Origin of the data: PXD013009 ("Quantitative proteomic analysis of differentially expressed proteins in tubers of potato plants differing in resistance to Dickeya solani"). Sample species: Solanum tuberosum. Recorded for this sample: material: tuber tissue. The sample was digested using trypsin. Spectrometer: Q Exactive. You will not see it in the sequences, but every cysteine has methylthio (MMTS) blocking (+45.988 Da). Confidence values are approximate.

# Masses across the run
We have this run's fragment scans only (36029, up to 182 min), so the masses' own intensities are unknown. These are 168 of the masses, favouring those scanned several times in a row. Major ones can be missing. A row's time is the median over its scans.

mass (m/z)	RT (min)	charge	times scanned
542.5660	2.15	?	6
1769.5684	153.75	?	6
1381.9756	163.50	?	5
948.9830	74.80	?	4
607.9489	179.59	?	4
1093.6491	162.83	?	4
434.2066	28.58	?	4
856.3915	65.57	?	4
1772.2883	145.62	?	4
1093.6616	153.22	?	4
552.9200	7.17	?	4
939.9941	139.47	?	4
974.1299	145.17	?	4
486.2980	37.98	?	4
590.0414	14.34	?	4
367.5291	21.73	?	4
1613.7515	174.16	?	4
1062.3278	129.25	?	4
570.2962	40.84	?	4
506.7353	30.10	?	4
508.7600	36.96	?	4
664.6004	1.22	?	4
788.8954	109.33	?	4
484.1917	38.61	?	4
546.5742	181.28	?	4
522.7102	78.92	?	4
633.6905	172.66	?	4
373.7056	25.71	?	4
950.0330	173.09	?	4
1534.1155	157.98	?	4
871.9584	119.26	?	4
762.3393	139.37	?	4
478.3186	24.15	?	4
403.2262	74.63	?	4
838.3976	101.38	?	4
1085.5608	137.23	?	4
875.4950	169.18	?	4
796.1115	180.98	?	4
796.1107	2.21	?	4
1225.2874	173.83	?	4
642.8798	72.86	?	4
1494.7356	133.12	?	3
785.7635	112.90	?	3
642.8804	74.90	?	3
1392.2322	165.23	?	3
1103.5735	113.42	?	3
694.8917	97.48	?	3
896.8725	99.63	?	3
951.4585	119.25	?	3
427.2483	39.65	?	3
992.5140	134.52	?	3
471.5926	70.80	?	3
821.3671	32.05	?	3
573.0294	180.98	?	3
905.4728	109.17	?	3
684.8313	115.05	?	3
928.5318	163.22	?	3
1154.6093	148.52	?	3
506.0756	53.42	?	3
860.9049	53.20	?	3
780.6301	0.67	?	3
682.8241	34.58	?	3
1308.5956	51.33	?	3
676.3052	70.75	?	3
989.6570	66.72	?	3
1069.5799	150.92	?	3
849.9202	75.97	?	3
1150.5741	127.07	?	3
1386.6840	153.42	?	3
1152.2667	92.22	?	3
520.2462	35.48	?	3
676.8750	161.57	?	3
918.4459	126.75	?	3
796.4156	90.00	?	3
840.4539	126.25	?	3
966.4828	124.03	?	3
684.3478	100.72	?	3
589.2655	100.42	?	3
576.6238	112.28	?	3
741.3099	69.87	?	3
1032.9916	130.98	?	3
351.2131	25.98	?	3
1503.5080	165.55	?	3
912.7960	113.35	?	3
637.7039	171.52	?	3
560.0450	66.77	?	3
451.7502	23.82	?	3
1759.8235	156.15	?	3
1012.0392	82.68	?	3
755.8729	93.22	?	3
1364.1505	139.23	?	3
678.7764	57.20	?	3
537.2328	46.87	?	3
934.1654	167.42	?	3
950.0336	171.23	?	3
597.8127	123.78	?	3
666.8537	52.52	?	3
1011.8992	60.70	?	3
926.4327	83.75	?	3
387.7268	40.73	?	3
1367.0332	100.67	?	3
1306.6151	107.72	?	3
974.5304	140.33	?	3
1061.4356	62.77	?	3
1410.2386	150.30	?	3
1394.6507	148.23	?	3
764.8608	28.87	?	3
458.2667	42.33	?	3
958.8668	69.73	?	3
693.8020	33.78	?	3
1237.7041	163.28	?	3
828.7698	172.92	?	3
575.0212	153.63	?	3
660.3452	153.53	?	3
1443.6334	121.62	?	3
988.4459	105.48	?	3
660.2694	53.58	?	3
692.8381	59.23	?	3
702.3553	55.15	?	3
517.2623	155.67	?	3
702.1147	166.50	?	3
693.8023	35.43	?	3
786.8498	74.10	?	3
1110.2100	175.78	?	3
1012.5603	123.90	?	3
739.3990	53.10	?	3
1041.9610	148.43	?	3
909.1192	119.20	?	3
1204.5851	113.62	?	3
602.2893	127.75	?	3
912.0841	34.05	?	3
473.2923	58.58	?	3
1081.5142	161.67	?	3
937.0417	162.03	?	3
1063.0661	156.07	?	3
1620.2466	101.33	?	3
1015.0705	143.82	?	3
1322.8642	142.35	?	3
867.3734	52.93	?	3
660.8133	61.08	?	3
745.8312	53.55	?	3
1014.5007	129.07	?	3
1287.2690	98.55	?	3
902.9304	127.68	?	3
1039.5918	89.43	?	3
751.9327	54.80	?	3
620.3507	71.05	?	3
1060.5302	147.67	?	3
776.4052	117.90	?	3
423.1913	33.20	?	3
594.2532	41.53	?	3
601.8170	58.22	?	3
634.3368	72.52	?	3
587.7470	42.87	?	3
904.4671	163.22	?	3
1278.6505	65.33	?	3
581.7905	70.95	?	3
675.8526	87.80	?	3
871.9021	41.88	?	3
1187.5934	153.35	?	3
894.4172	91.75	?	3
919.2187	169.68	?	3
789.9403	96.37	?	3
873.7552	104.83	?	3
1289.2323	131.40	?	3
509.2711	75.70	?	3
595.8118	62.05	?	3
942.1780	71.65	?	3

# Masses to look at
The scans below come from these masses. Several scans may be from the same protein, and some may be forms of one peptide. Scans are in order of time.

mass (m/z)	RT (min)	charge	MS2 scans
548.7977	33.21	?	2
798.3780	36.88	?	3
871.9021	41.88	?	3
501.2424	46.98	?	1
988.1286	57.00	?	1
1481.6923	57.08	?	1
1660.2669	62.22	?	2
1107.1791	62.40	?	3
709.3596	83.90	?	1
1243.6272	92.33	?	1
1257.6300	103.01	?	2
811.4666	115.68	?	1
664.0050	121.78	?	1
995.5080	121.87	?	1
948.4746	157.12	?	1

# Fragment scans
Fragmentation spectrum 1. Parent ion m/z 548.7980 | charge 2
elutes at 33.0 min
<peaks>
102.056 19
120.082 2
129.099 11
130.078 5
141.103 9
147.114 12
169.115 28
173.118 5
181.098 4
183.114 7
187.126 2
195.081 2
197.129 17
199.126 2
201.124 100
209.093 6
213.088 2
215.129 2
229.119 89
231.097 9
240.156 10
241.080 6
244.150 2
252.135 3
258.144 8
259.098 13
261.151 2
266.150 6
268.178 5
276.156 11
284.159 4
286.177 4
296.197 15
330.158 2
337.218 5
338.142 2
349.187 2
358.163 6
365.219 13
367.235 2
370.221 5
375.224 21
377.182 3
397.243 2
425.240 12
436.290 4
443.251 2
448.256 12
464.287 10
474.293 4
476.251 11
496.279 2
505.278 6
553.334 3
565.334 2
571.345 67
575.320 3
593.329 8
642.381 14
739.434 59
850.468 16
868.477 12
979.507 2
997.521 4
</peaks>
Ions assigned: 201.124 is a2, 229.119 is b2, 571.345 is y5, 739.434 is y7, 375.224 is y3, 102.056 is imm E, 197.129 is PV internal, 850.468 is y8-H2O, 296.197 is PVV internal, 642.381 is y6, 365.219 is PAPV internal, 425.240 is PVVE internal, 147.114 is y1, 868.477 is y8, 276.156 is y2, 464.287 is PAPVV internal, 593.329 is PAPVVE internal, 258.144 is y2-H2O, 358.163 is b3, 266.150 is PAP internal, 370.221 is y7^2, 997.521 is y9, 474.293 is y4, 286.177 is y5^2, 553.334 is y5-H2O, 979.507 is y9-H2O, 367.235 is APVV internal
Likeliest peptide: VEEPAPVVEK - almost certain, 99%

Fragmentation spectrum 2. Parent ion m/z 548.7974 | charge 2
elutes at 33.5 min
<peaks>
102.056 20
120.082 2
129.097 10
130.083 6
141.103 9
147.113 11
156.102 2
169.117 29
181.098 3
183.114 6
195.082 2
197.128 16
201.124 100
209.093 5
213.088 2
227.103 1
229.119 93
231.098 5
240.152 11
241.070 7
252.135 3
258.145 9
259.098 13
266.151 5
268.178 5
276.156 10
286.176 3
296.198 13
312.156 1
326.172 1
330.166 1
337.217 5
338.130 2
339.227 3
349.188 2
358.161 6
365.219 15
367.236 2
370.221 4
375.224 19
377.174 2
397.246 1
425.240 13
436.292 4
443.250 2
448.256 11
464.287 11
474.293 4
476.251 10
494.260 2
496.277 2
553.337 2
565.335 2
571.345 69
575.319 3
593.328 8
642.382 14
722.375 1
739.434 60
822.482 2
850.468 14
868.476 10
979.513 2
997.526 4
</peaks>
Same precursor as scan 1. Shared peaks include scan 1's y4, y5, y5^2, y6, y7, y7^2, y8 and y9.
Ions assigned: 201.124 is a2, 229.119 is b2, 571.345 is y5, 739.434 is y7, 102.056 is imm E, 375.224 is y3, 197.128 is PV internal, 365.219 is PAPV internal, 850.468 is y8-H2O, 642.382 is y6, 296.198 is PVV internal, 425.240 is PVVE internal, 147.113 is y1, 464.287 is PAPVV internal, 868.476 is y8, 276.156 is y2, 258.145 is y2-H2O, 593.328 is PAPVVE internal, 358.161 is b3, 266.151 is PAP internal, 209.093 is EP-H2O internal, 474.293 is y4, 997.526 is y9, 370.221 is y7^2, 286.176 is y5^2, 979.513 is y9-H2O, 553.337 is y5-H2O, 367.236 is APVV internal, 722.375 is b7, 330.166 is a3, 227.103 is EP internal
Likeliest peptide: VEEPAPVVEK - almost certain, 99%

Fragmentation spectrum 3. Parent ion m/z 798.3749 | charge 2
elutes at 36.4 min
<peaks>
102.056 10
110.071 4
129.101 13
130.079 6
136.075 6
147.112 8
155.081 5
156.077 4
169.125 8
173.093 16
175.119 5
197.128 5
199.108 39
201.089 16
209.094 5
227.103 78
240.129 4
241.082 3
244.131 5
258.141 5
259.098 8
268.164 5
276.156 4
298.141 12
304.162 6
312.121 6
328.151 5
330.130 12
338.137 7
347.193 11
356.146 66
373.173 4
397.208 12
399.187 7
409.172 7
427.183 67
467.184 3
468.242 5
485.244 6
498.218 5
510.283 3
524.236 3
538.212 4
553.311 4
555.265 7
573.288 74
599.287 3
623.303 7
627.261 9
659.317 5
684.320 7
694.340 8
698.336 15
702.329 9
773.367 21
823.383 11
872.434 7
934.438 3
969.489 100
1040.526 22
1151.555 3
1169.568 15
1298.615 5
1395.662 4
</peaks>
Ions assigned: 969.489 is y9, 227.103 is EP internal, 573.288 is y5, 427.183 is b4, 356.146 is EPE internal, 199.108 is EP-CO internal, 1040.526 is y10, 773.367 is y7, 173.093 is a2, 201.089 is b2, 1169.568 is y11, 698.336 is y13^2, 129.101 is y1-H2O, 330.130 is EEA internal, 397.208 is EAPV internal, 298.141 is b3, 823.383 is b8, 347.193 is y3, 102.056 is imm E, 702.329 is y6, 627.261 is b6, 147.112 is y1, 338.137 is EPE-H2O internal, 399.187 is a4, 623.303 is PEEAPV internal, 872.434 is y8, 409.172 is b4-H2O, 684.320 is y6-H2O, 485.244 is y9^2, 312.121 is EEA-H2O internal, 268.164 is APV internal, 197.128 is PV internal, 1298.615 is y12, 209.094 is EP-H2O internal, 538.212 is b5-H2O, 276.156 is y2, 1395.662 is y13, 524.236 is PEEAP internal, 1151.555 is y11-H2O
Likeliest peptide: AEPEEAPVAEPEAEK - almost certain, 99%

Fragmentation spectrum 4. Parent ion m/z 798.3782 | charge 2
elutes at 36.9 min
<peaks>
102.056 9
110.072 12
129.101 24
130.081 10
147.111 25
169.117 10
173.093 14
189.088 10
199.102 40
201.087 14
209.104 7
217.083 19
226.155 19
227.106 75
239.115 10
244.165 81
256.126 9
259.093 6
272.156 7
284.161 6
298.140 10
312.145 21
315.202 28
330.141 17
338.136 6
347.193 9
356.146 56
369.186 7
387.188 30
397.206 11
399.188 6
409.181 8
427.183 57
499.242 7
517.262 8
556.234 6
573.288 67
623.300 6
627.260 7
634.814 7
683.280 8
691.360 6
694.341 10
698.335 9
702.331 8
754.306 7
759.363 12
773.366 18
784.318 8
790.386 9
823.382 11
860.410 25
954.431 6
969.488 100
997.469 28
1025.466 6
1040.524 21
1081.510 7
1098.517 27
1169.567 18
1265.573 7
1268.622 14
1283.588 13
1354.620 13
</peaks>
Same precursor as scan 3 and at about the same time. The peaks in common include that scan's y3, y5, y6, y7, y9, y10, y11 and y13^2.
Ions assigned: 969.488 is y9, 573.288 is y5, 427.183 is b4, 356.146 is EPE internal, 387.188 is y7^2, 147.111 is y1, 129.101 is y1-H2O, 1040.524 is y10, 773.366 is y7, 1169.567 is y11, 201.087 is b2, 173.093 is a2, 397.206 is EAPV internal, 823.382 is b8, 298.140 is b3, 698.335 is y13^2, 102.056 is imm E, 347.193 is y3, 702.331 is y6, 627.260 is b6, 399.188 is a4, 623.300 is PEEAPV internal, 338.136 is EPE-H2O internal
Likeliest peptide: AEPEEAPVAEPEAEK - almost certain, 99%

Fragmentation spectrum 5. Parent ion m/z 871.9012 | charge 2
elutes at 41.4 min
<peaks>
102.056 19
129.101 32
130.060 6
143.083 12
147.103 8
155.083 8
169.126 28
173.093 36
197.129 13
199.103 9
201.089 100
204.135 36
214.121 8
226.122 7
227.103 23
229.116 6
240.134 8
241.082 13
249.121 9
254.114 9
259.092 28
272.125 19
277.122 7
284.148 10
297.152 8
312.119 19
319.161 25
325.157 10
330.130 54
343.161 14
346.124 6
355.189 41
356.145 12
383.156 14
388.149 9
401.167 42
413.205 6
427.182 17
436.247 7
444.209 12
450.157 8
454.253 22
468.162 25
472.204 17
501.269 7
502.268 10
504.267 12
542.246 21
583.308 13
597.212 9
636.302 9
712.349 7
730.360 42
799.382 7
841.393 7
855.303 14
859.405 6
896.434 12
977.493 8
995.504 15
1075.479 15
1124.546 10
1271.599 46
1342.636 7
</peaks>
Ions assigned: 201.089 is b2, 330.130 is b3, 1271.599 is y11, 730.360 is y6, 401.167 is b4, 173.093 is a2, 259.092 is y2-H2O, 227.103 is EP internal, 542.246 is PVSEE internal, 312.119 is b3-H2O, 272.125 is EAA internal, 102.056 is imm E, 472.204 is b5, 1075.479 is y9, 383.156 is b4-H2O, 583.308 is PEKVE internal, 197.129 is PV internal, 504.267 is y4, 444.209 is a5, 356.145 is EEP internal, 143.083 is AA internal, 254.114 is EAA-H2O internal, 636.302 is y11^2, 240.134 is AAP internal, 712.349 is y6-H2O, 1342.636 is y12, 841.393 is y7-H2O, 346.124 is SEE internal, 413.205 is PVSE internal, 229.116 is VE internal, 859.405 is y7
Likeliest peptide: AEEAAPVSEEPEKVEE - almost certain, 99%

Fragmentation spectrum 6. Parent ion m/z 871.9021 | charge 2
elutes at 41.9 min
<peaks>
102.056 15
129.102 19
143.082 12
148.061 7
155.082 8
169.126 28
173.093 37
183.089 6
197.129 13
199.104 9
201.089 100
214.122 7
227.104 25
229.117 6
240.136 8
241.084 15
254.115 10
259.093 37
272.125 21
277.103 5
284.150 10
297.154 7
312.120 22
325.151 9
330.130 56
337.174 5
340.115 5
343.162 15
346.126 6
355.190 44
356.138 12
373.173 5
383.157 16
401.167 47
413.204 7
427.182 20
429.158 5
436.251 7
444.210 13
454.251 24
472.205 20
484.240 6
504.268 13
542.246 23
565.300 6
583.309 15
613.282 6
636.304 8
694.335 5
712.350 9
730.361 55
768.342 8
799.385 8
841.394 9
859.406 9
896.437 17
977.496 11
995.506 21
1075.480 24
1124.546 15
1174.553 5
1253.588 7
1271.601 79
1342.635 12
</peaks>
Same precursor as scan 5. Recurring here: scan 5's b5, y4, y6, y7, y9, y11, y11^2 and y12.
Ions assigned: 201.089 is b2, 1271.601 is y11, 330.130 is b3, 730.361 is y6, 401.167 is b4, 173.093 is a2, 259.093 is y2-H2O, 227.104 is EP internal, 1075.480 is y9, 542.246 is PVSEE internal, 312.120 is b3-H2O, 272.125 is EAA internal, 472.205 is b5, 383.157 is b4-H2O, 102.056 is imm E, 583.309 is PEKVE internal, 504.268 is y4, 197.129 is PV internal, 444.210 is a5, 143.082 is AA internal, 1342.635 is y12, 254.115 is EAA-H2O internal, 841.394 is y7-H2O, 859.406 is y7, 712.350 is y6-H2O, 636.304 is y11^2, 240.136 is AAP internal, 413.204 is PVSE internal, 1253.588 is y11-H2O, 148.061 is y1, 346.126 is SEE internal, 229.117 is VE internal, 484.240 is EPEK internal, 373.173 is a4, 277.103 is y2, 1174.553 is y10
Likeliest peptide: AEEAAPVSEEPEKVEE - almost certain, 99%

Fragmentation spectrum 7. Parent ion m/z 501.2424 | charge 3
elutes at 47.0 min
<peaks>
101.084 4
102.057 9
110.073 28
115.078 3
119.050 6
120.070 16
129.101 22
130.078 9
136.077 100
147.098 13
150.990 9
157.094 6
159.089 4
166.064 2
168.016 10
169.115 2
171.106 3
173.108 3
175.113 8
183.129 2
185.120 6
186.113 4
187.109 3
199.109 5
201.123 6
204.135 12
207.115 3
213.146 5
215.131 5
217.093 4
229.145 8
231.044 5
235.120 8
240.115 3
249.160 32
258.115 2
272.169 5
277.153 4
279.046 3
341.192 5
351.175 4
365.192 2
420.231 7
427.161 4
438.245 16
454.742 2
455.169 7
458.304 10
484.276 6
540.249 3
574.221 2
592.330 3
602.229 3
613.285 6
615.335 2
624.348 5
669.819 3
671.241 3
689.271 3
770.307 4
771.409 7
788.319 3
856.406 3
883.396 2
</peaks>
Ions assigned: 136.077 is imm Y, 249.160 is a2, 110.073 is imm H, 129.101 is y1-H2O, 438.245 is y4, 204.135 is y2, 235.120 is PH internal, 771.409 is y7, 613.285 is y11^2, 341.192 is y3, 624.348 is y6, 277.153 is b2, 669.819 is y12^2, 187.109 is y2-NH3, 454.742 is y8^2
Likeliest peptide: YLDSDHFSVPHGK - almost certain, 99%

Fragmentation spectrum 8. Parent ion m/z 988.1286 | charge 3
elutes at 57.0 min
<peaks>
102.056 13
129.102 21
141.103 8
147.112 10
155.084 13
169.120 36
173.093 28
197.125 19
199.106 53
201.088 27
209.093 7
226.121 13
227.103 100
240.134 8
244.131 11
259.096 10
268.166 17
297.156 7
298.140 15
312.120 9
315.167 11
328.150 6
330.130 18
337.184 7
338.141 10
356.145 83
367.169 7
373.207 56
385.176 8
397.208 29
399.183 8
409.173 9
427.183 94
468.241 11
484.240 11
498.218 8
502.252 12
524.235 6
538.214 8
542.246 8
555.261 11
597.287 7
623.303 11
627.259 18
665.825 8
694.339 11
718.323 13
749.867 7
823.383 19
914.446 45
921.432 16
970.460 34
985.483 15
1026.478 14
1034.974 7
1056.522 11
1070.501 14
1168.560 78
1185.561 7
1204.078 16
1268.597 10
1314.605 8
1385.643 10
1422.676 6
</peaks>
Against scan 4, the neutral mass is about 1366.62 Da heavier. The peaks in common include scan 4's b2, b3, b4, b6, b8 and y1. Moved by the same mass, divided by the ion's charge: scan 4's y7^2 to 1070.501 (y20^2 here).
Ions assigned: 227.103 is EP internal, 427.183 is b4, 356.145 is EPE internal, 1168.560 is y22^2, 373.207 is y3, 199.106 is EP-CO internal, 914.446 is y8, 970.460 is y18^2, 397.208 is EAPV internal, 173.093 is a2, 201.088 is b2, 129.102 is y1-H2O, 823.383 is b8, 627.259 is b6, 330.130 is EEA internal, 268.166 is APV internal, 1204.078 is y23^2, 921.432 is y26^3, 298.140 is b3, 985.483 is y9, 1070.501 is y20^2, 718.323 is y6, 102.056 is imm E, 502.252 is y4, 1056.522 is y10, 623.303 is PEEAPV internal, 484.240 is y4-H2O, 1268.597 is y24^2, 1385.643 is y13, 147.112 is y1, 409.173 is b4-H2O, 312.120 is EEA-H2O internal, 542.246 is PVSEE internal, 240.134 is AAP internal, 1314.605 is y12, 538.214 is b5-H2O, 1185.561 is y11, 1034.974 is y19^2, 209.093 is EP-H2O internal, 524.235 is PEEAP internal
Likeliest peptide: AEPEEAPVAEPEAEKAEEAAPVSEEPEK - almost certain, 99%

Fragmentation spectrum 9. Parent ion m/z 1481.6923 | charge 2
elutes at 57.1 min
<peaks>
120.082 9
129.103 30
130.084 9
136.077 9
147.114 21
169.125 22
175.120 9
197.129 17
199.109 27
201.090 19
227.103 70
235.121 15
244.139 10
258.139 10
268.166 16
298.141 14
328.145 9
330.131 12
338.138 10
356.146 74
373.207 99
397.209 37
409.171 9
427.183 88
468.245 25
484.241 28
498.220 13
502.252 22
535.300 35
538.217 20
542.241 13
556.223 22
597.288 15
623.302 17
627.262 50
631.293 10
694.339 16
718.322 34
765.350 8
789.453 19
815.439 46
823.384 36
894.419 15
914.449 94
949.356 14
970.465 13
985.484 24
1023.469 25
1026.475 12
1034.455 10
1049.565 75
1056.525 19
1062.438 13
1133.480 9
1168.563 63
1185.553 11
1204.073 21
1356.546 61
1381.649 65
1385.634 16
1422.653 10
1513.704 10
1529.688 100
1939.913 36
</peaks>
Same neutral mass as scan 8, at another charge and at about the same time. Shared peaks include scan 8's y8, y9, y10, y11, y13, y18^2, y22^2 and y23^2.
Ions assigned: 373.207 is y3, 914.449 is y8, 427.183 is b4, 356.146 is EPE internal, 227.103 is EP internal, 1381.649 is y26^2, 1168.563 is y22^2, 627.262 is b6, 397.209 is EAPV internal, 823.384 is b8, 1939.913 is y18, 718.322 is y6, 129.103 is y1-H2O, 484.241 is y4-H2O, 199.109 is EP-CO internal, 1023.469 is b10, 985.484 is y9, 556.223 is b5, 502.252 is y4, 147.114 is y1, 1204.073 is y23^2, 538.217 is b5-H2O, 201.090 is b2, 1056.525 is y10, 623.302 is PEEAPV internal, 197.129 is PV internal, 1385.634 is y13, 268.166 is APV internal, 894.419 is b9, 298.141 is b3, 970.465 is y18^2, 1026.475 is y19-NH3^2, 330.131 is EEA internal, 1185.553 is y11, 631.293 is y5, 130.084 is y1-NH3, 409.171 is b4-H2O
Likeliest peptide: AEPEEAPVAEPEAEKAEEAAPVSEEPEK - almost certain, 99%

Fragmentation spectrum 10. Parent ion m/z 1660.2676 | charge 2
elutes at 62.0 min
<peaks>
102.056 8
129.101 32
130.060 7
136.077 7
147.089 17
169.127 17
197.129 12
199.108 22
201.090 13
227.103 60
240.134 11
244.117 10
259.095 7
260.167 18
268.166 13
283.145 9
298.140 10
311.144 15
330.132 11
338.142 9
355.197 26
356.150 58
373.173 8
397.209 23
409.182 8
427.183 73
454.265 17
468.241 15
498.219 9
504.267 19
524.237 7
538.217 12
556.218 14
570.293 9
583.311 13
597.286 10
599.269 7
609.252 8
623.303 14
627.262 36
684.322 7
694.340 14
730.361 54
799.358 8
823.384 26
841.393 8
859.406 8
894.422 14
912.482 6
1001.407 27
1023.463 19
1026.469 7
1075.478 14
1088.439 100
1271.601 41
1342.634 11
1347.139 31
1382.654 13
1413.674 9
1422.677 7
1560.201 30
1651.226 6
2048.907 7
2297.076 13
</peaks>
Relative to scan 9, this peptide measures about 357.15 Da heavier. Recurring here: that scan's b2, b3, b4, b6, b8, b9 and b10. Moved by the same mass: that scan's y1 to 504.267 (y4 here), y3 to 730.361 (y6 here), y4 to 859.406 (y7 here), y6 to 1075.478 (y9 here), y8 to 1271.601 (y11 here).
Ions assigned: 427.183 is b4, 227.103 is EP internal, 730.361 is y6, 1271.601 is y11, 627.262 is b6, 1347.139 is y25^2, 355.197 is PEK internal, 823.384 is b8, 397.209 is EAPV internal, 199.108 is EP-CO internal, 1023.463 is b10, 504.267 is y4, 454.265 is PEKV internal, 623.303 is PEEAPV internal, 894.422 is b9, 1075.478 is y9, 268.166 is APV internal, 2297.076 is y21, 1382.654 is y26^2, 201.090 is b2, 583.311 is PEKVE internal, 538.217 is b5-H2O, 197.129 is PV internal, 240.134 is AAP internal, 330.132 is EEA internal, 1342.634 is y12, 298.140 is b3, 1413.674 is y13, 859.406 is y7, 609.252 is b6-H2O, 841.393 is y7-H2O, 102.056 is imm E, 259.095 is y2-H2O, 524.237 is PEEAP internal, 599.269 is a6
Likeliest peptide: AEPEEAPVAEPEAEKAEEAAPVSEEPEKVEE - almost certain, 99%

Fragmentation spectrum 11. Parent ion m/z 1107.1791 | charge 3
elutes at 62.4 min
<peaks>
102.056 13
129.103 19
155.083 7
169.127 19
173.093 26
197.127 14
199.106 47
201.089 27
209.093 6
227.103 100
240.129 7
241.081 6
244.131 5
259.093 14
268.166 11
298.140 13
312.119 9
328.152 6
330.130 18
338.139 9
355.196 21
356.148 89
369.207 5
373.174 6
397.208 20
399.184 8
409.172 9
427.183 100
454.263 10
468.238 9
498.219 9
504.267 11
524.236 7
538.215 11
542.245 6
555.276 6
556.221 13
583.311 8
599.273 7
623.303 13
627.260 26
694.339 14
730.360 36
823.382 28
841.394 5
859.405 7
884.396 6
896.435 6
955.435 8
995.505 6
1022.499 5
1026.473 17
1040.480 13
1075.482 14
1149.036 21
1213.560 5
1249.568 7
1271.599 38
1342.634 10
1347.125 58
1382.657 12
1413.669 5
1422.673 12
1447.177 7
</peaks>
The same neutral mass as scan 10, at another charge and at about the same time. Shared peaks include scan 10's y4, y6, y7, y9, y11, y12, y13 and y26^2.
Ions assigned: 227.103 is EP internal, 427.183 is b4, 356.148 is EPE internal, 199.106 is EP-CO internal, 1271.599 is y11, 730.360 is y6, 823.382 is b8, 201.089 is b2, 173.093 is a2, 627.260 is b6, 1149.036 is y21^2, 355.196 is PEK internal, 397.208 is EAPV internal, 330.130 is EEA internal, 259.093 is y2-H2O, 197.127 is PV internal, 1075.482 is y9, 623.303 is PEEAPV internal, 102.056 is imm E, 298.140 is b3, 556.221 is b5, 1040.480 is y29^3, 1382.657 is y26^2, 504.267 is y4, 268.166 is APV internal, 538.215 is b5-H2O, 454.263 is PEKV internal, 1342.634 is y12, 409.172 is b4-H2O, 312.119 is EEA-H2O internal, 583.311 is PEKVE internal, 399.184 is a4, 859.405 is y7, 1249.568 is b12, 524.236 is PEEAP internal, 1447.177 is y27^2, 542.245 is PVSEE internal, 555.276 is PEAEK internal, 209.093 is EP-H2O internal, 841.394 is y7-H2O, 1413.669 is y13, 1213.560 is y22^2
Likeliest peptide: AEPEEAPVAEPEAEKAEEAAPVSEEPEKVEE - almost certain, 99%

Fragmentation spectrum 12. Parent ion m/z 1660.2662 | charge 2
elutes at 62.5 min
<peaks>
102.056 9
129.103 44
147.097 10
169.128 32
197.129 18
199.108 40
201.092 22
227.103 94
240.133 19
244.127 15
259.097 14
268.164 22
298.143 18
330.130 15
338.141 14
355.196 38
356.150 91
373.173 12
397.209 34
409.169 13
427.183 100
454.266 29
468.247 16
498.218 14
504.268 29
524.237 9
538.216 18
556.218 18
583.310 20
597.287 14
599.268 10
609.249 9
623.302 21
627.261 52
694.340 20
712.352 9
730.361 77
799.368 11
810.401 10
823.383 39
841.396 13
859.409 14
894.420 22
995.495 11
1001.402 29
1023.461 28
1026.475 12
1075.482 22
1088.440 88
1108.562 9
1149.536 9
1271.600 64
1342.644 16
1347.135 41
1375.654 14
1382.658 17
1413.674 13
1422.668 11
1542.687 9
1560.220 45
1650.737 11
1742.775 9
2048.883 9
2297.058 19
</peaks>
The same neutral mass as scan 11, in a different charge state and at about the same time. The peaks in common include that scan's y4, y6, y7, y9, y11, y12, y13 and y26^2.
Ions assigned: 427.183 is b4, 227.103 is EP internal, 730.361 is y6, 1271.600 is y11, 627.261 is b6, 1560.220 is y29^2, 1347.135 is y25^2, 199.108 is EP-CO internal, 823.383 is b8, 355.196 is PEK internal, 397.209 is EAPV internal, 504.268 is y4, 454.266 is PEKV internal, 1023.461 is b10, 1075.482 is y9, 268.164 is APV internal, 894.420 is b9, 623.302 is PEEAPV internal, 583.310 is PEKVE internal, 2297.058 is y21, 240.133 is AAP internal, 197.129 is PV internal, 298.143 is b3, 556.218 is b5, 538.216 is b5-H2O, 1382.658 is y26^2, 1342.644 is y12, 330.130 is EEA internal, 859.409 is y7, 259.097 is y2-H2O, 841.396 is y7-H2O, 409.169 is b4-H2O, 1413.674 is y13, 599.268 is a6, 102.056 is imm E, 524.237 is PEEAP internal, 609.249 is b6-H2O, 712.352 is y6-H2O, 1742.775 is y16
Likeliest peptide: AEPEEAPVAEPEAEKAEEAAPVSEEPEKVEE - almost certain, 99%

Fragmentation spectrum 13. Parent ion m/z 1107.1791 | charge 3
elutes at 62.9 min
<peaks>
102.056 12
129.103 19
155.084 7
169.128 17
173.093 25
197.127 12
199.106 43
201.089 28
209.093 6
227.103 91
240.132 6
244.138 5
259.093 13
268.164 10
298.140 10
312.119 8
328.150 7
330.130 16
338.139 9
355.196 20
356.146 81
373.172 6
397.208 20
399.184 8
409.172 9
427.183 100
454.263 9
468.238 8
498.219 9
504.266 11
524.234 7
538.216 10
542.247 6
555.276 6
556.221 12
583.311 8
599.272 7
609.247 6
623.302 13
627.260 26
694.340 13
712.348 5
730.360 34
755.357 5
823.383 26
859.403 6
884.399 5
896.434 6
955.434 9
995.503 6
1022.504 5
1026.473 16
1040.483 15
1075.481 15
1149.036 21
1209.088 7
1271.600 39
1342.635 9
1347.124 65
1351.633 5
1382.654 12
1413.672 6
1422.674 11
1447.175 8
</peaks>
The same precursor as scan 11. The peaks in common include that scan's y9, y11, y12, y13, y21^2, y26^2, y27^2 and y29^3.
Ions assigned: 427.183 is b4, 227.103 is EP internal, 356.146 is EPE internal, 1347.124 is y25^2, 199.106 is EP-CO internal, 1271.600 is y11, 730.360 is y6, 201.089 is b2, 627.260 is b6, 823.383 is b8, 173.093 is a2, 1149.036 is y21^2, 355.196 is PEK internal, 397.208 is EAPV internal, 330.130 is EEA internal, 1040.483 is y29^3, 1075.481 is y9, 259.093 is y2-H2O, 623.302 is PEEAPV internal, 1382.654 is y26^2, 197.127 is PV internal, 102.056 is imm E, 556.221 is b5, 504.266 is y4, 298.140 is b3, 268.164 is APV internal, 538.216 is b5-H2O, 454.263 is PEKV internal, 1342.635 is y12, 409.172 is b4-H2O, 399.184 is a4, 583.311 is PEKVE internal, 312.119 is EEA-H2O internal, 1447.175 is y27^2, 524.234 is PEEAP internal, 542.247 is PVSEE internal, 555.276 is PEAEK internal, 859.403 is y7, 209.093 is EP-H2O internal, 240.132 is AAP internal, 1413.672 is y13, 609.247 is b6-H2O, 712.348 is y6-H2O
Likeliest peptide: AEPEEAPVAEPEAEKAEEAAPVSEEPEKVEE - highly likely, 90%

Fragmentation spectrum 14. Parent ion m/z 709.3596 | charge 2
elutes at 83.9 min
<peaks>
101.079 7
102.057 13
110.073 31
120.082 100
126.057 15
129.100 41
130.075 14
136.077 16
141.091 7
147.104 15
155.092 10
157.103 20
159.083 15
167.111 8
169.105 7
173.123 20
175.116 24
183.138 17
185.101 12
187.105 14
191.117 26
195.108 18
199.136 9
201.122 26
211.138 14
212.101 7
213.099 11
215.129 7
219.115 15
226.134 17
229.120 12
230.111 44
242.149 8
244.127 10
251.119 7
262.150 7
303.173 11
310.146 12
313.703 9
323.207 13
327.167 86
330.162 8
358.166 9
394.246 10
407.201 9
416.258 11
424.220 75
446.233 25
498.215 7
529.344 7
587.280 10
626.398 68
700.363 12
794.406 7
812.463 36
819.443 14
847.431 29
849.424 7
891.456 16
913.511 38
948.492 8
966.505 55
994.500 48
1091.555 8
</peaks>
Ions assigned: 120.082 is imm F, 327.167 is y3, 424.220 is y4, 966.505 is a8, 994.500 is b8, 230.111 is y2, 847.431 is b7, 819.443 is a7, 102.057 is imm E, 700.363 is b6, 587.280 is b5, 1091.555 is b9
Likeliest peptide: RTAEEIFFPPPN - almost certain, 99%

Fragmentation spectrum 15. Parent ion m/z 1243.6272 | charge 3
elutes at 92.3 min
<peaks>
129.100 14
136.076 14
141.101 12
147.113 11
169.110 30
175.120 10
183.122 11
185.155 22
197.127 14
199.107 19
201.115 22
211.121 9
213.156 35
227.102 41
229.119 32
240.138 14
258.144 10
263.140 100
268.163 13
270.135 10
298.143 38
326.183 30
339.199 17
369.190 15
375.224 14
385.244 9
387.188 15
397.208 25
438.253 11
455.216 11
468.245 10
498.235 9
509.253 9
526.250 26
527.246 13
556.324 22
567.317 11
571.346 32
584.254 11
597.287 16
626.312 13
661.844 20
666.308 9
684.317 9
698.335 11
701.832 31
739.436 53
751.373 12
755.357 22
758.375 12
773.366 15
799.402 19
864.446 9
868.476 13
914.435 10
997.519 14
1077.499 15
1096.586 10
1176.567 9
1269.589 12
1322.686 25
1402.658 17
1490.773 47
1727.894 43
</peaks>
Relative to scan 1, the neutral mass is about 2632.28 Da heavier. Shared peaks include that scan's y1, y3, y5, y7, y8 and y9.
Ions assigned: 739.436 is y7, 1490.773 is y14, 571.346 is y5, 526.250 is PAEVE internal, 397.208 is PAEV internal, 1322.686 is y12, 755.357 is b8-H2O, 661.844 is y12^2, 597.287 is b6-H2O, 387.188 is b4, 773.366 is b8, 997.519 is y9, 240.138 is b3-H2O, 375.224 is y3, 868.476 is y8, 268.163 is APV internal, 584.254 is PEVEE internal, 567.317 is PVAAVE internal, 455.216 is PEVE internal, 147.113 is y1, 1096.586 is y10, 468.245 is b5-H2O, 258.144 is b3, 684.317 is b7-H2O
Likeliest peptide: ASVEVESAPVAAVETTPAEVEATPAPEVEEPAPVVEK - highly likely, 90%

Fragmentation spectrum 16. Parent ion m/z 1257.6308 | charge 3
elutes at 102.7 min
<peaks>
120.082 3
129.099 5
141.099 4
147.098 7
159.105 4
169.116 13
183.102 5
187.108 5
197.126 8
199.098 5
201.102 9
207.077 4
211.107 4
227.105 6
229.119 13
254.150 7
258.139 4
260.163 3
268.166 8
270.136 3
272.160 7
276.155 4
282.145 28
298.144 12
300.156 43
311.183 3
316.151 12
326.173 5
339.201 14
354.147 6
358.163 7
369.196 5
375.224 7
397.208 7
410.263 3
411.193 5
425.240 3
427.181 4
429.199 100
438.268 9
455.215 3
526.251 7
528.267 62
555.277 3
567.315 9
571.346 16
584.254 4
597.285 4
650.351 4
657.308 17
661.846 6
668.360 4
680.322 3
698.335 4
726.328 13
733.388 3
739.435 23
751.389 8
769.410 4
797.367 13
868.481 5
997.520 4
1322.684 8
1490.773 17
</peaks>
Against scan 15, this peptide measures about 42.01 Da heavier. Shared peaks include that scan's y3, y5, y7, y8, y9, y12, y12^2 and y14. Shifted by that mass: that scan's b3 to 300.156, b4 to 429.199.
Ions assigned: 429.199 is b4, 528.267 is b5, 300.156 is b3, 282.145 is b3-H2O, 739.435 is y7, 657.308 is b6, 1490.773 is y14, 571.346 is y5, 339.201 is APVA internal, 229.119 is VE internal, 726.328 is b7-H2O, 797.367 is b8-H2O, 316.151 is SVE internal, 567.315 is PVAAVE internal, 438.268 is PVAAV internal, 1322.684 is y12, 268.166 is APV internal, 397.208 is PAEV internal, 272.160 is a3, 375.224 is y3, 526.251 is PAEVE internal, 358.163 is EVE internal, 661.846 is y12^2, 227.105 is PE internal, 326.173 is PEV internal, 187.108 is SV internal, 868.481 is y8, 427.181 is EEPA internal, 997.520 is y9, 211.107 is VE-H2O internal, 597.285 is PAEVEA internal, 584.254 is PEVEE internal, 276.155 is y2, 455.215 is PEVE internal, 425.240 is PVVE internal
Likeliest peptide: (ac)-ASVEVESAPVAAVETTPAEVEATPAPEVEEPAPVVEK - highly likely, 90%

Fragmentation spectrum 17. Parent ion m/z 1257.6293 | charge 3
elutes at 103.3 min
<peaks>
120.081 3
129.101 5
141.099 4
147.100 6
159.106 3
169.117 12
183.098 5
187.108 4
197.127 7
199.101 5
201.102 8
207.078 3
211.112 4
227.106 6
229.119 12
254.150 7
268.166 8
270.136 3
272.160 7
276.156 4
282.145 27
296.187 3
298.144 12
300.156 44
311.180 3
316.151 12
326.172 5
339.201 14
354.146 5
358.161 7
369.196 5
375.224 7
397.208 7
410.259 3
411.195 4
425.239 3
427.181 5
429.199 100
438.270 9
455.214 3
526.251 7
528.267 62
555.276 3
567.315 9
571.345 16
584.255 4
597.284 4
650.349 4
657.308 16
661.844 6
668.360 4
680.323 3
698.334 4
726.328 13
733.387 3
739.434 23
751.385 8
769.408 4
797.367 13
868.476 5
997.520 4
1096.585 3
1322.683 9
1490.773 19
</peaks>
The same precursor as scan 16. Recurring here: scan 16's y3, y5, y7, y8, y9, y12, y12^2 and y14.
Ions assigned: 429.199 is b4, 528.267 is b5, 300.156 is b3, 282.145 is b3-H2O, 739.434 is y7, 1490.773 is y14, 657.308 is b6, 571.345 is y5, 339.201 is APVA internal, 726.328 is b7-H2O, 797.367 is b8-H2O, 229.119 is VE internal, 316.151 is SVE internal, 1322.683 is y12, 567.315 is PVAAVE internal, 438.270 is PVAAV internal, 268.166 is APV internal, 197.127 is PV internal, 375.224 is y3, 358.161 is EVE internal, 526.251 is PAEVE internal, 397.208 is PAEV internal, 272.160 is a3, 661.844 is y12^2, 427.181 is EEPA internal, 326.172 is PEV internal, 129.101 is y1-H2O, 868.476 is y8, 187.108 is SV internal, 997.520 is y9, 597.284 is PAEVEA internal, 584.255 is PEVEE internal, 276.156 is y2, 1096.585 is y10, 425.239 is PVVE internal, 455.214 is PEVE internal
Likeliest peptide: (ac)-ASVEVESAPVAAVETTPAEVEATPAPEVEEPAPVVEK - highly likely, 90%

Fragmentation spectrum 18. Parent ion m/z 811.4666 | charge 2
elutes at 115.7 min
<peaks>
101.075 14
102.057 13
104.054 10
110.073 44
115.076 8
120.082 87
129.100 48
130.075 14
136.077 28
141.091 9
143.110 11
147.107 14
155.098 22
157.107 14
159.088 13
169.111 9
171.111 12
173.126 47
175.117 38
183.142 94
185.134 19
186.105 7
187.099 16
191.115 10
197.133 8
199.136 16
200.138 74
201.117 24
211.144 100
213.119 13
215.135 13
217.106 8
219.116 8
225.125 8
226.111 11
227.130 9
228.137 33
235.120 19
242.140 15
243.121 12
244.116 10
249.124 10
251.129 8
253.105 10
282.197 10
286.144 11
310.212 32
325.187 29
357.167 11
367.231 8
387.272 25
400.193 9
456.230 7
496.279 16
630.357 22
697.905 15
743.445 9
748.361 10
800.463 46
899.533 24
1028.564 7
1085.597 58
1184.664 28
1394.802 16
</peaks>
Ions assigned: 200.138 is a2, 1085.597 is y11, 800.463 is y8, 175.117 is y1, 228.137 is b2, 310.212 is PLV internal, 325.187 is b3, 1184.664 is y12, 387.272 is y3, 899.533 is y9, 630.357 is y6, 1394.802 is y14, 496.279 is PLVGE internal, 697.905 is y14^2, 157.107 is y1-H2O, 743.445 is y7
Likeliest peptide: NLPLVGEVGLGADLVR - almost certain, 99%

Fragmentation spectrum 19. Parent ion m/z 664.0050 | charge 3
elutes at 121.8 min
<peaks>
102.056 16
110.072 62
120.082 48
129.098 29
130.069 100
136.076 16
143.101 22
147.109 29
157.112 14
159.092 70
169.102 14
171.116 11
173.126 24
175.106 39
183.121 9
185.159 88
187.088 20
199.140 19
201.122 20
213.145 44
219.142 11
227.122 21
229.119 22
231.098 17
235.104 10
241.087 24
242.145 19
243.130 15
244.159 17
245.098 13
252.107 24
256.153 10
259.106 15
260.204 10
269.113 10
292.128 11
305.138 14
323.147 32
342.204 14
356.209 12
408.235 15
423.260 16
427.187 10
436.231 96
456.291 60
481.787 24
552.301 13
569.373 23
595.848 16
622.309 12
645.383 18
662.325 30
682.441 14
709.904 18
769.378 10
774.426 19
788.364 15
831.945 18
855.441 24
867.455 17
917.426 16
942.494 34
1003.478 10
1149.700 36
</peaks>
Ions assigned: 436.231 is b4, 159.092 is imm W, 110.072 is imm H, 120.082 is imm F, 942.494 is y8, 323.147 is b3, 662.325 is b6, 252.107 is b2, 102.056 is imm E, 423.260 is y3, 917.426 is b8-H2O, 136.076 is imm Y, 408.235 is a4, 305.138 is b3-H2O, 552.301 is y4, 292.128 is SGF internal, 769.378 is y13-NH3^2
Likeliest peptide: HNAIPEWSISGFVEYIK - highly likely, 90%

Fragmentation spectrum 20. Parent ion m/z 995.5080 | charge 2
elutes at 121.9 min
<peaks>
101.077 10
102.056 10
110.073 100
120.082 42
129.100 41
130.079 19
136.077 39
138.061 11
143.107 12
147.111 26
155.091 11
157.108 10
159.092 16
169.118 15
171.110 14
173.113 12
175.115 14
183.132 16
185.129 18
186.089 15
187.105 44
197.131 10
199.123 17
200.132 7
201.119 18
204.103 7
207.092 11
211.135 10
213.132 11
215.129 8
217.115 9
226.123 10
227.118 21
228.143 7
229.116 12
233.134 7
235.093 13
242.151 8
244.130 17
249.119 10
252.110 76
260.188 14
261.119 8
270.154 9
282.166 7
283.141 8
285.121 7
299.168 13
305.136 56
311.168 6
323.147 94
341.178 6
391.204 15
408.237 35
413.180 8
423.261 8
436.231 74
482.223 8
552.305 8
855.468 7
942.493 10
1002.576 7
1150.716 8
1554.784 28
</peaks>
Same neutral mass as scan 19, at another charge and at about the same time. Recurring here: that scan's b2, b3, b4, y3, y4 and y8.
Ions assigned: 110.073 is imm H, 323.147 is b3, 252.110 is b2, 436.231 is b4, 305.136 is b3-H2O, 120.082 is imm F, 136.077 is imm Y, 408.237 is a4, 1554.784 is y13, 147.111 is y1, 185.129 is AI internal, 159.092 is imm W, 186.089 is NA internal, 102.056 is imm E, 942.493 is y8, 423.261 is y3, 413.180 is PEW internal, 552.305 is y4, 855.468 is y7
Likeliest peptide: HNAIPEWSISGFVEYIK - almost certain, 99%

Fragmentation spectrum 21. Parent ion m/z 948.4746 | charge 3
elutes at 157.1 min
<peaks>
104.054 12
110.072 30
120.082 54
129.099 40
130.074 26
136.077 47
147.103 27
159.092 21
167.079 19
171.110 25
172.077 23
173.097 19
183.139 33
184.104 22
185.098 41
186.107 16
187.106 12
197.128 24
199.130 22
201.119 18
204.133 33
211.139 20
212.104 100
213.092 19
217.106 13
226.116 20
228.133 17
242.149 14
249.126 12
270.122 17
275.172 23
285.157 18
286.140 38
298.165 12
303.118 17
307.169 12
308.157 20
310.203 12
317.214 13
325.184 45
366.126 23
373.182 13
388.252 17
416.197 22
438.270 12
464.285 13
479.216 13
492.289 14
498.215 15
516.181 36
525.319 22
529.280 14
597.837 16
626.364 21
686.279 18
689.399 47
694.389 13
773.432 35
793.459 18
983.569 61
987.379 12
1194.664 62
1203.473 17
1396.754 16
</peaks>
Ions assigned: 1194.664 is y11, 983.569 is y9, 120.082 is imm F, 286.140 is b3, 773.432 is y7, 204.133 is y2, 110.072 is imm H, 171.110 is b2, 275.172 is y3, 525.319 is y5, 626.364 is y6, 159.092 is imm W, 686.279 is b7, 388.252 is y4, 1203.473 is b11-H2O, 597.837 is y11^2, 1396.754 is y13, 498.215 is b5, 242.149 is LAG internal, 492.289 is y9^2, 104.054 is imm M, 987.379 is b9, 187.106 is y2-NH3
Likeliest peptide: IGDPDGMDWFSIITTPNPIFTHLAGK - almost certain, 99%

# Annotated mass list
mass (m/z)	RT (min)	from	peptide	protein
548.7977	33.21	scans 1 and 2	VEEPAPVVEK	Induced stolen tip protein TUB8-like (A0ABQ7W3Y8)
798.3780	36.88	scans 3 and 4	AEPEEAPVAEPEAEK	Induced stolen tip protein TUB8-like (A0ABQ7W3Y8)
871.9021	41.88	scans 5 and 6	AEEAAPVSEEPEKVEE	Induced stolen tip protein TUB8-like (A0ABQ7W3Y8)
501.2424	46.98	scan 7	YLDSDHFSVPHGK	DUF642 domain-containing protein (M1CU73)
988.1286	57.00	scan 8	AEPEEAPVAEPEAEKAEEAAPVSEEPEK	Induced stolen tip protein TUB8-like (A0ABQ7W3Y8)
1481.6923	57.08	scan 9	AEPEEAPVAEPEAEKAEEAAPVSEEPEK	Induced stolen tip protein TUB8-like (A0ABQ7W3Y8)
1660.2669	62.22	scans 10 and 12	AEPEEAPVAEPEAEKAEEAAPVSEEPEKVEE	Induced stolen tip protein TUB8-like (A0ABQ7W3Y8)
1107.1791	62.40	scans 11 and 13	AEPEEAPVAEPEAEKAEEAAPVSEEPEKVEE	Induced stolen tip protein TUB8-like (A0ABQ7W3Y8)
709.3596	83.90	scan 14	RTAEEIFFPPPN	Cupin type-1 domain-containing protein (A0ABQ7W9K2)
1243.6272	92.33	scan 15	ASVEVESAPVAAVETTPAEVEATPAPEVEEPAPVVEK	Induced stolen tip protein TUB8-like (A0ABQ7W3Y8)
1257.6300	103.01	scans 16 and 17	(ac)-ASVEVESAPVAAVETTPAEVEATPAPEVEEPAPVVEK	Induced stolen tip protein TUB8-like (A0ABQ7W3Y8)
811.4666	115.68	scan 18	NLPLVGEVGLGADLVR	Cupin type-1 domain-containing protein (A0ABQ7W9K2)
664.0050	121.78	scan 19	HNAIPEWSISGFVEYIK	DUF642 domain-containing protein (M1CU73)
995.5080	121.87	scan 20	HNAIPEWSISGFVEYIK	DUF642 domain-containing protein (M1CU73)
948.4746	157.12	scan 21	IGDPDGMDWFSIITTPNPIFTHLAGK	Cupin type-1 domain-containing protein (A0ABQ7W9K2)

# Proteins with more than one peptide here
- Scans 1, 2, 3, 4, 5, 6, 8, 9, 10, 11, 12, 13, 15, 16 and 17: 6 peptides of Induced stolen tip protein TUB8-like (KY290_006860, A0ABQ7W3Y8). These scans cover residues 2-38 and 118-148 of its 148 residues.
- Scans 7, 19 and 20: 2 peptides of DUF642 domain-containing protein (LOC102598357, M1CU73). These scans cover residues 51-67 and 241-253 of its 371 residues.
- Scans 14, 18 and 21: 3 peptides of Cupin type-1 domain-containing protein (KY290_008813, A0ABQ7W9K2). These scans cover residues 214-229, 290-315 and 345-356 of its 356 residues.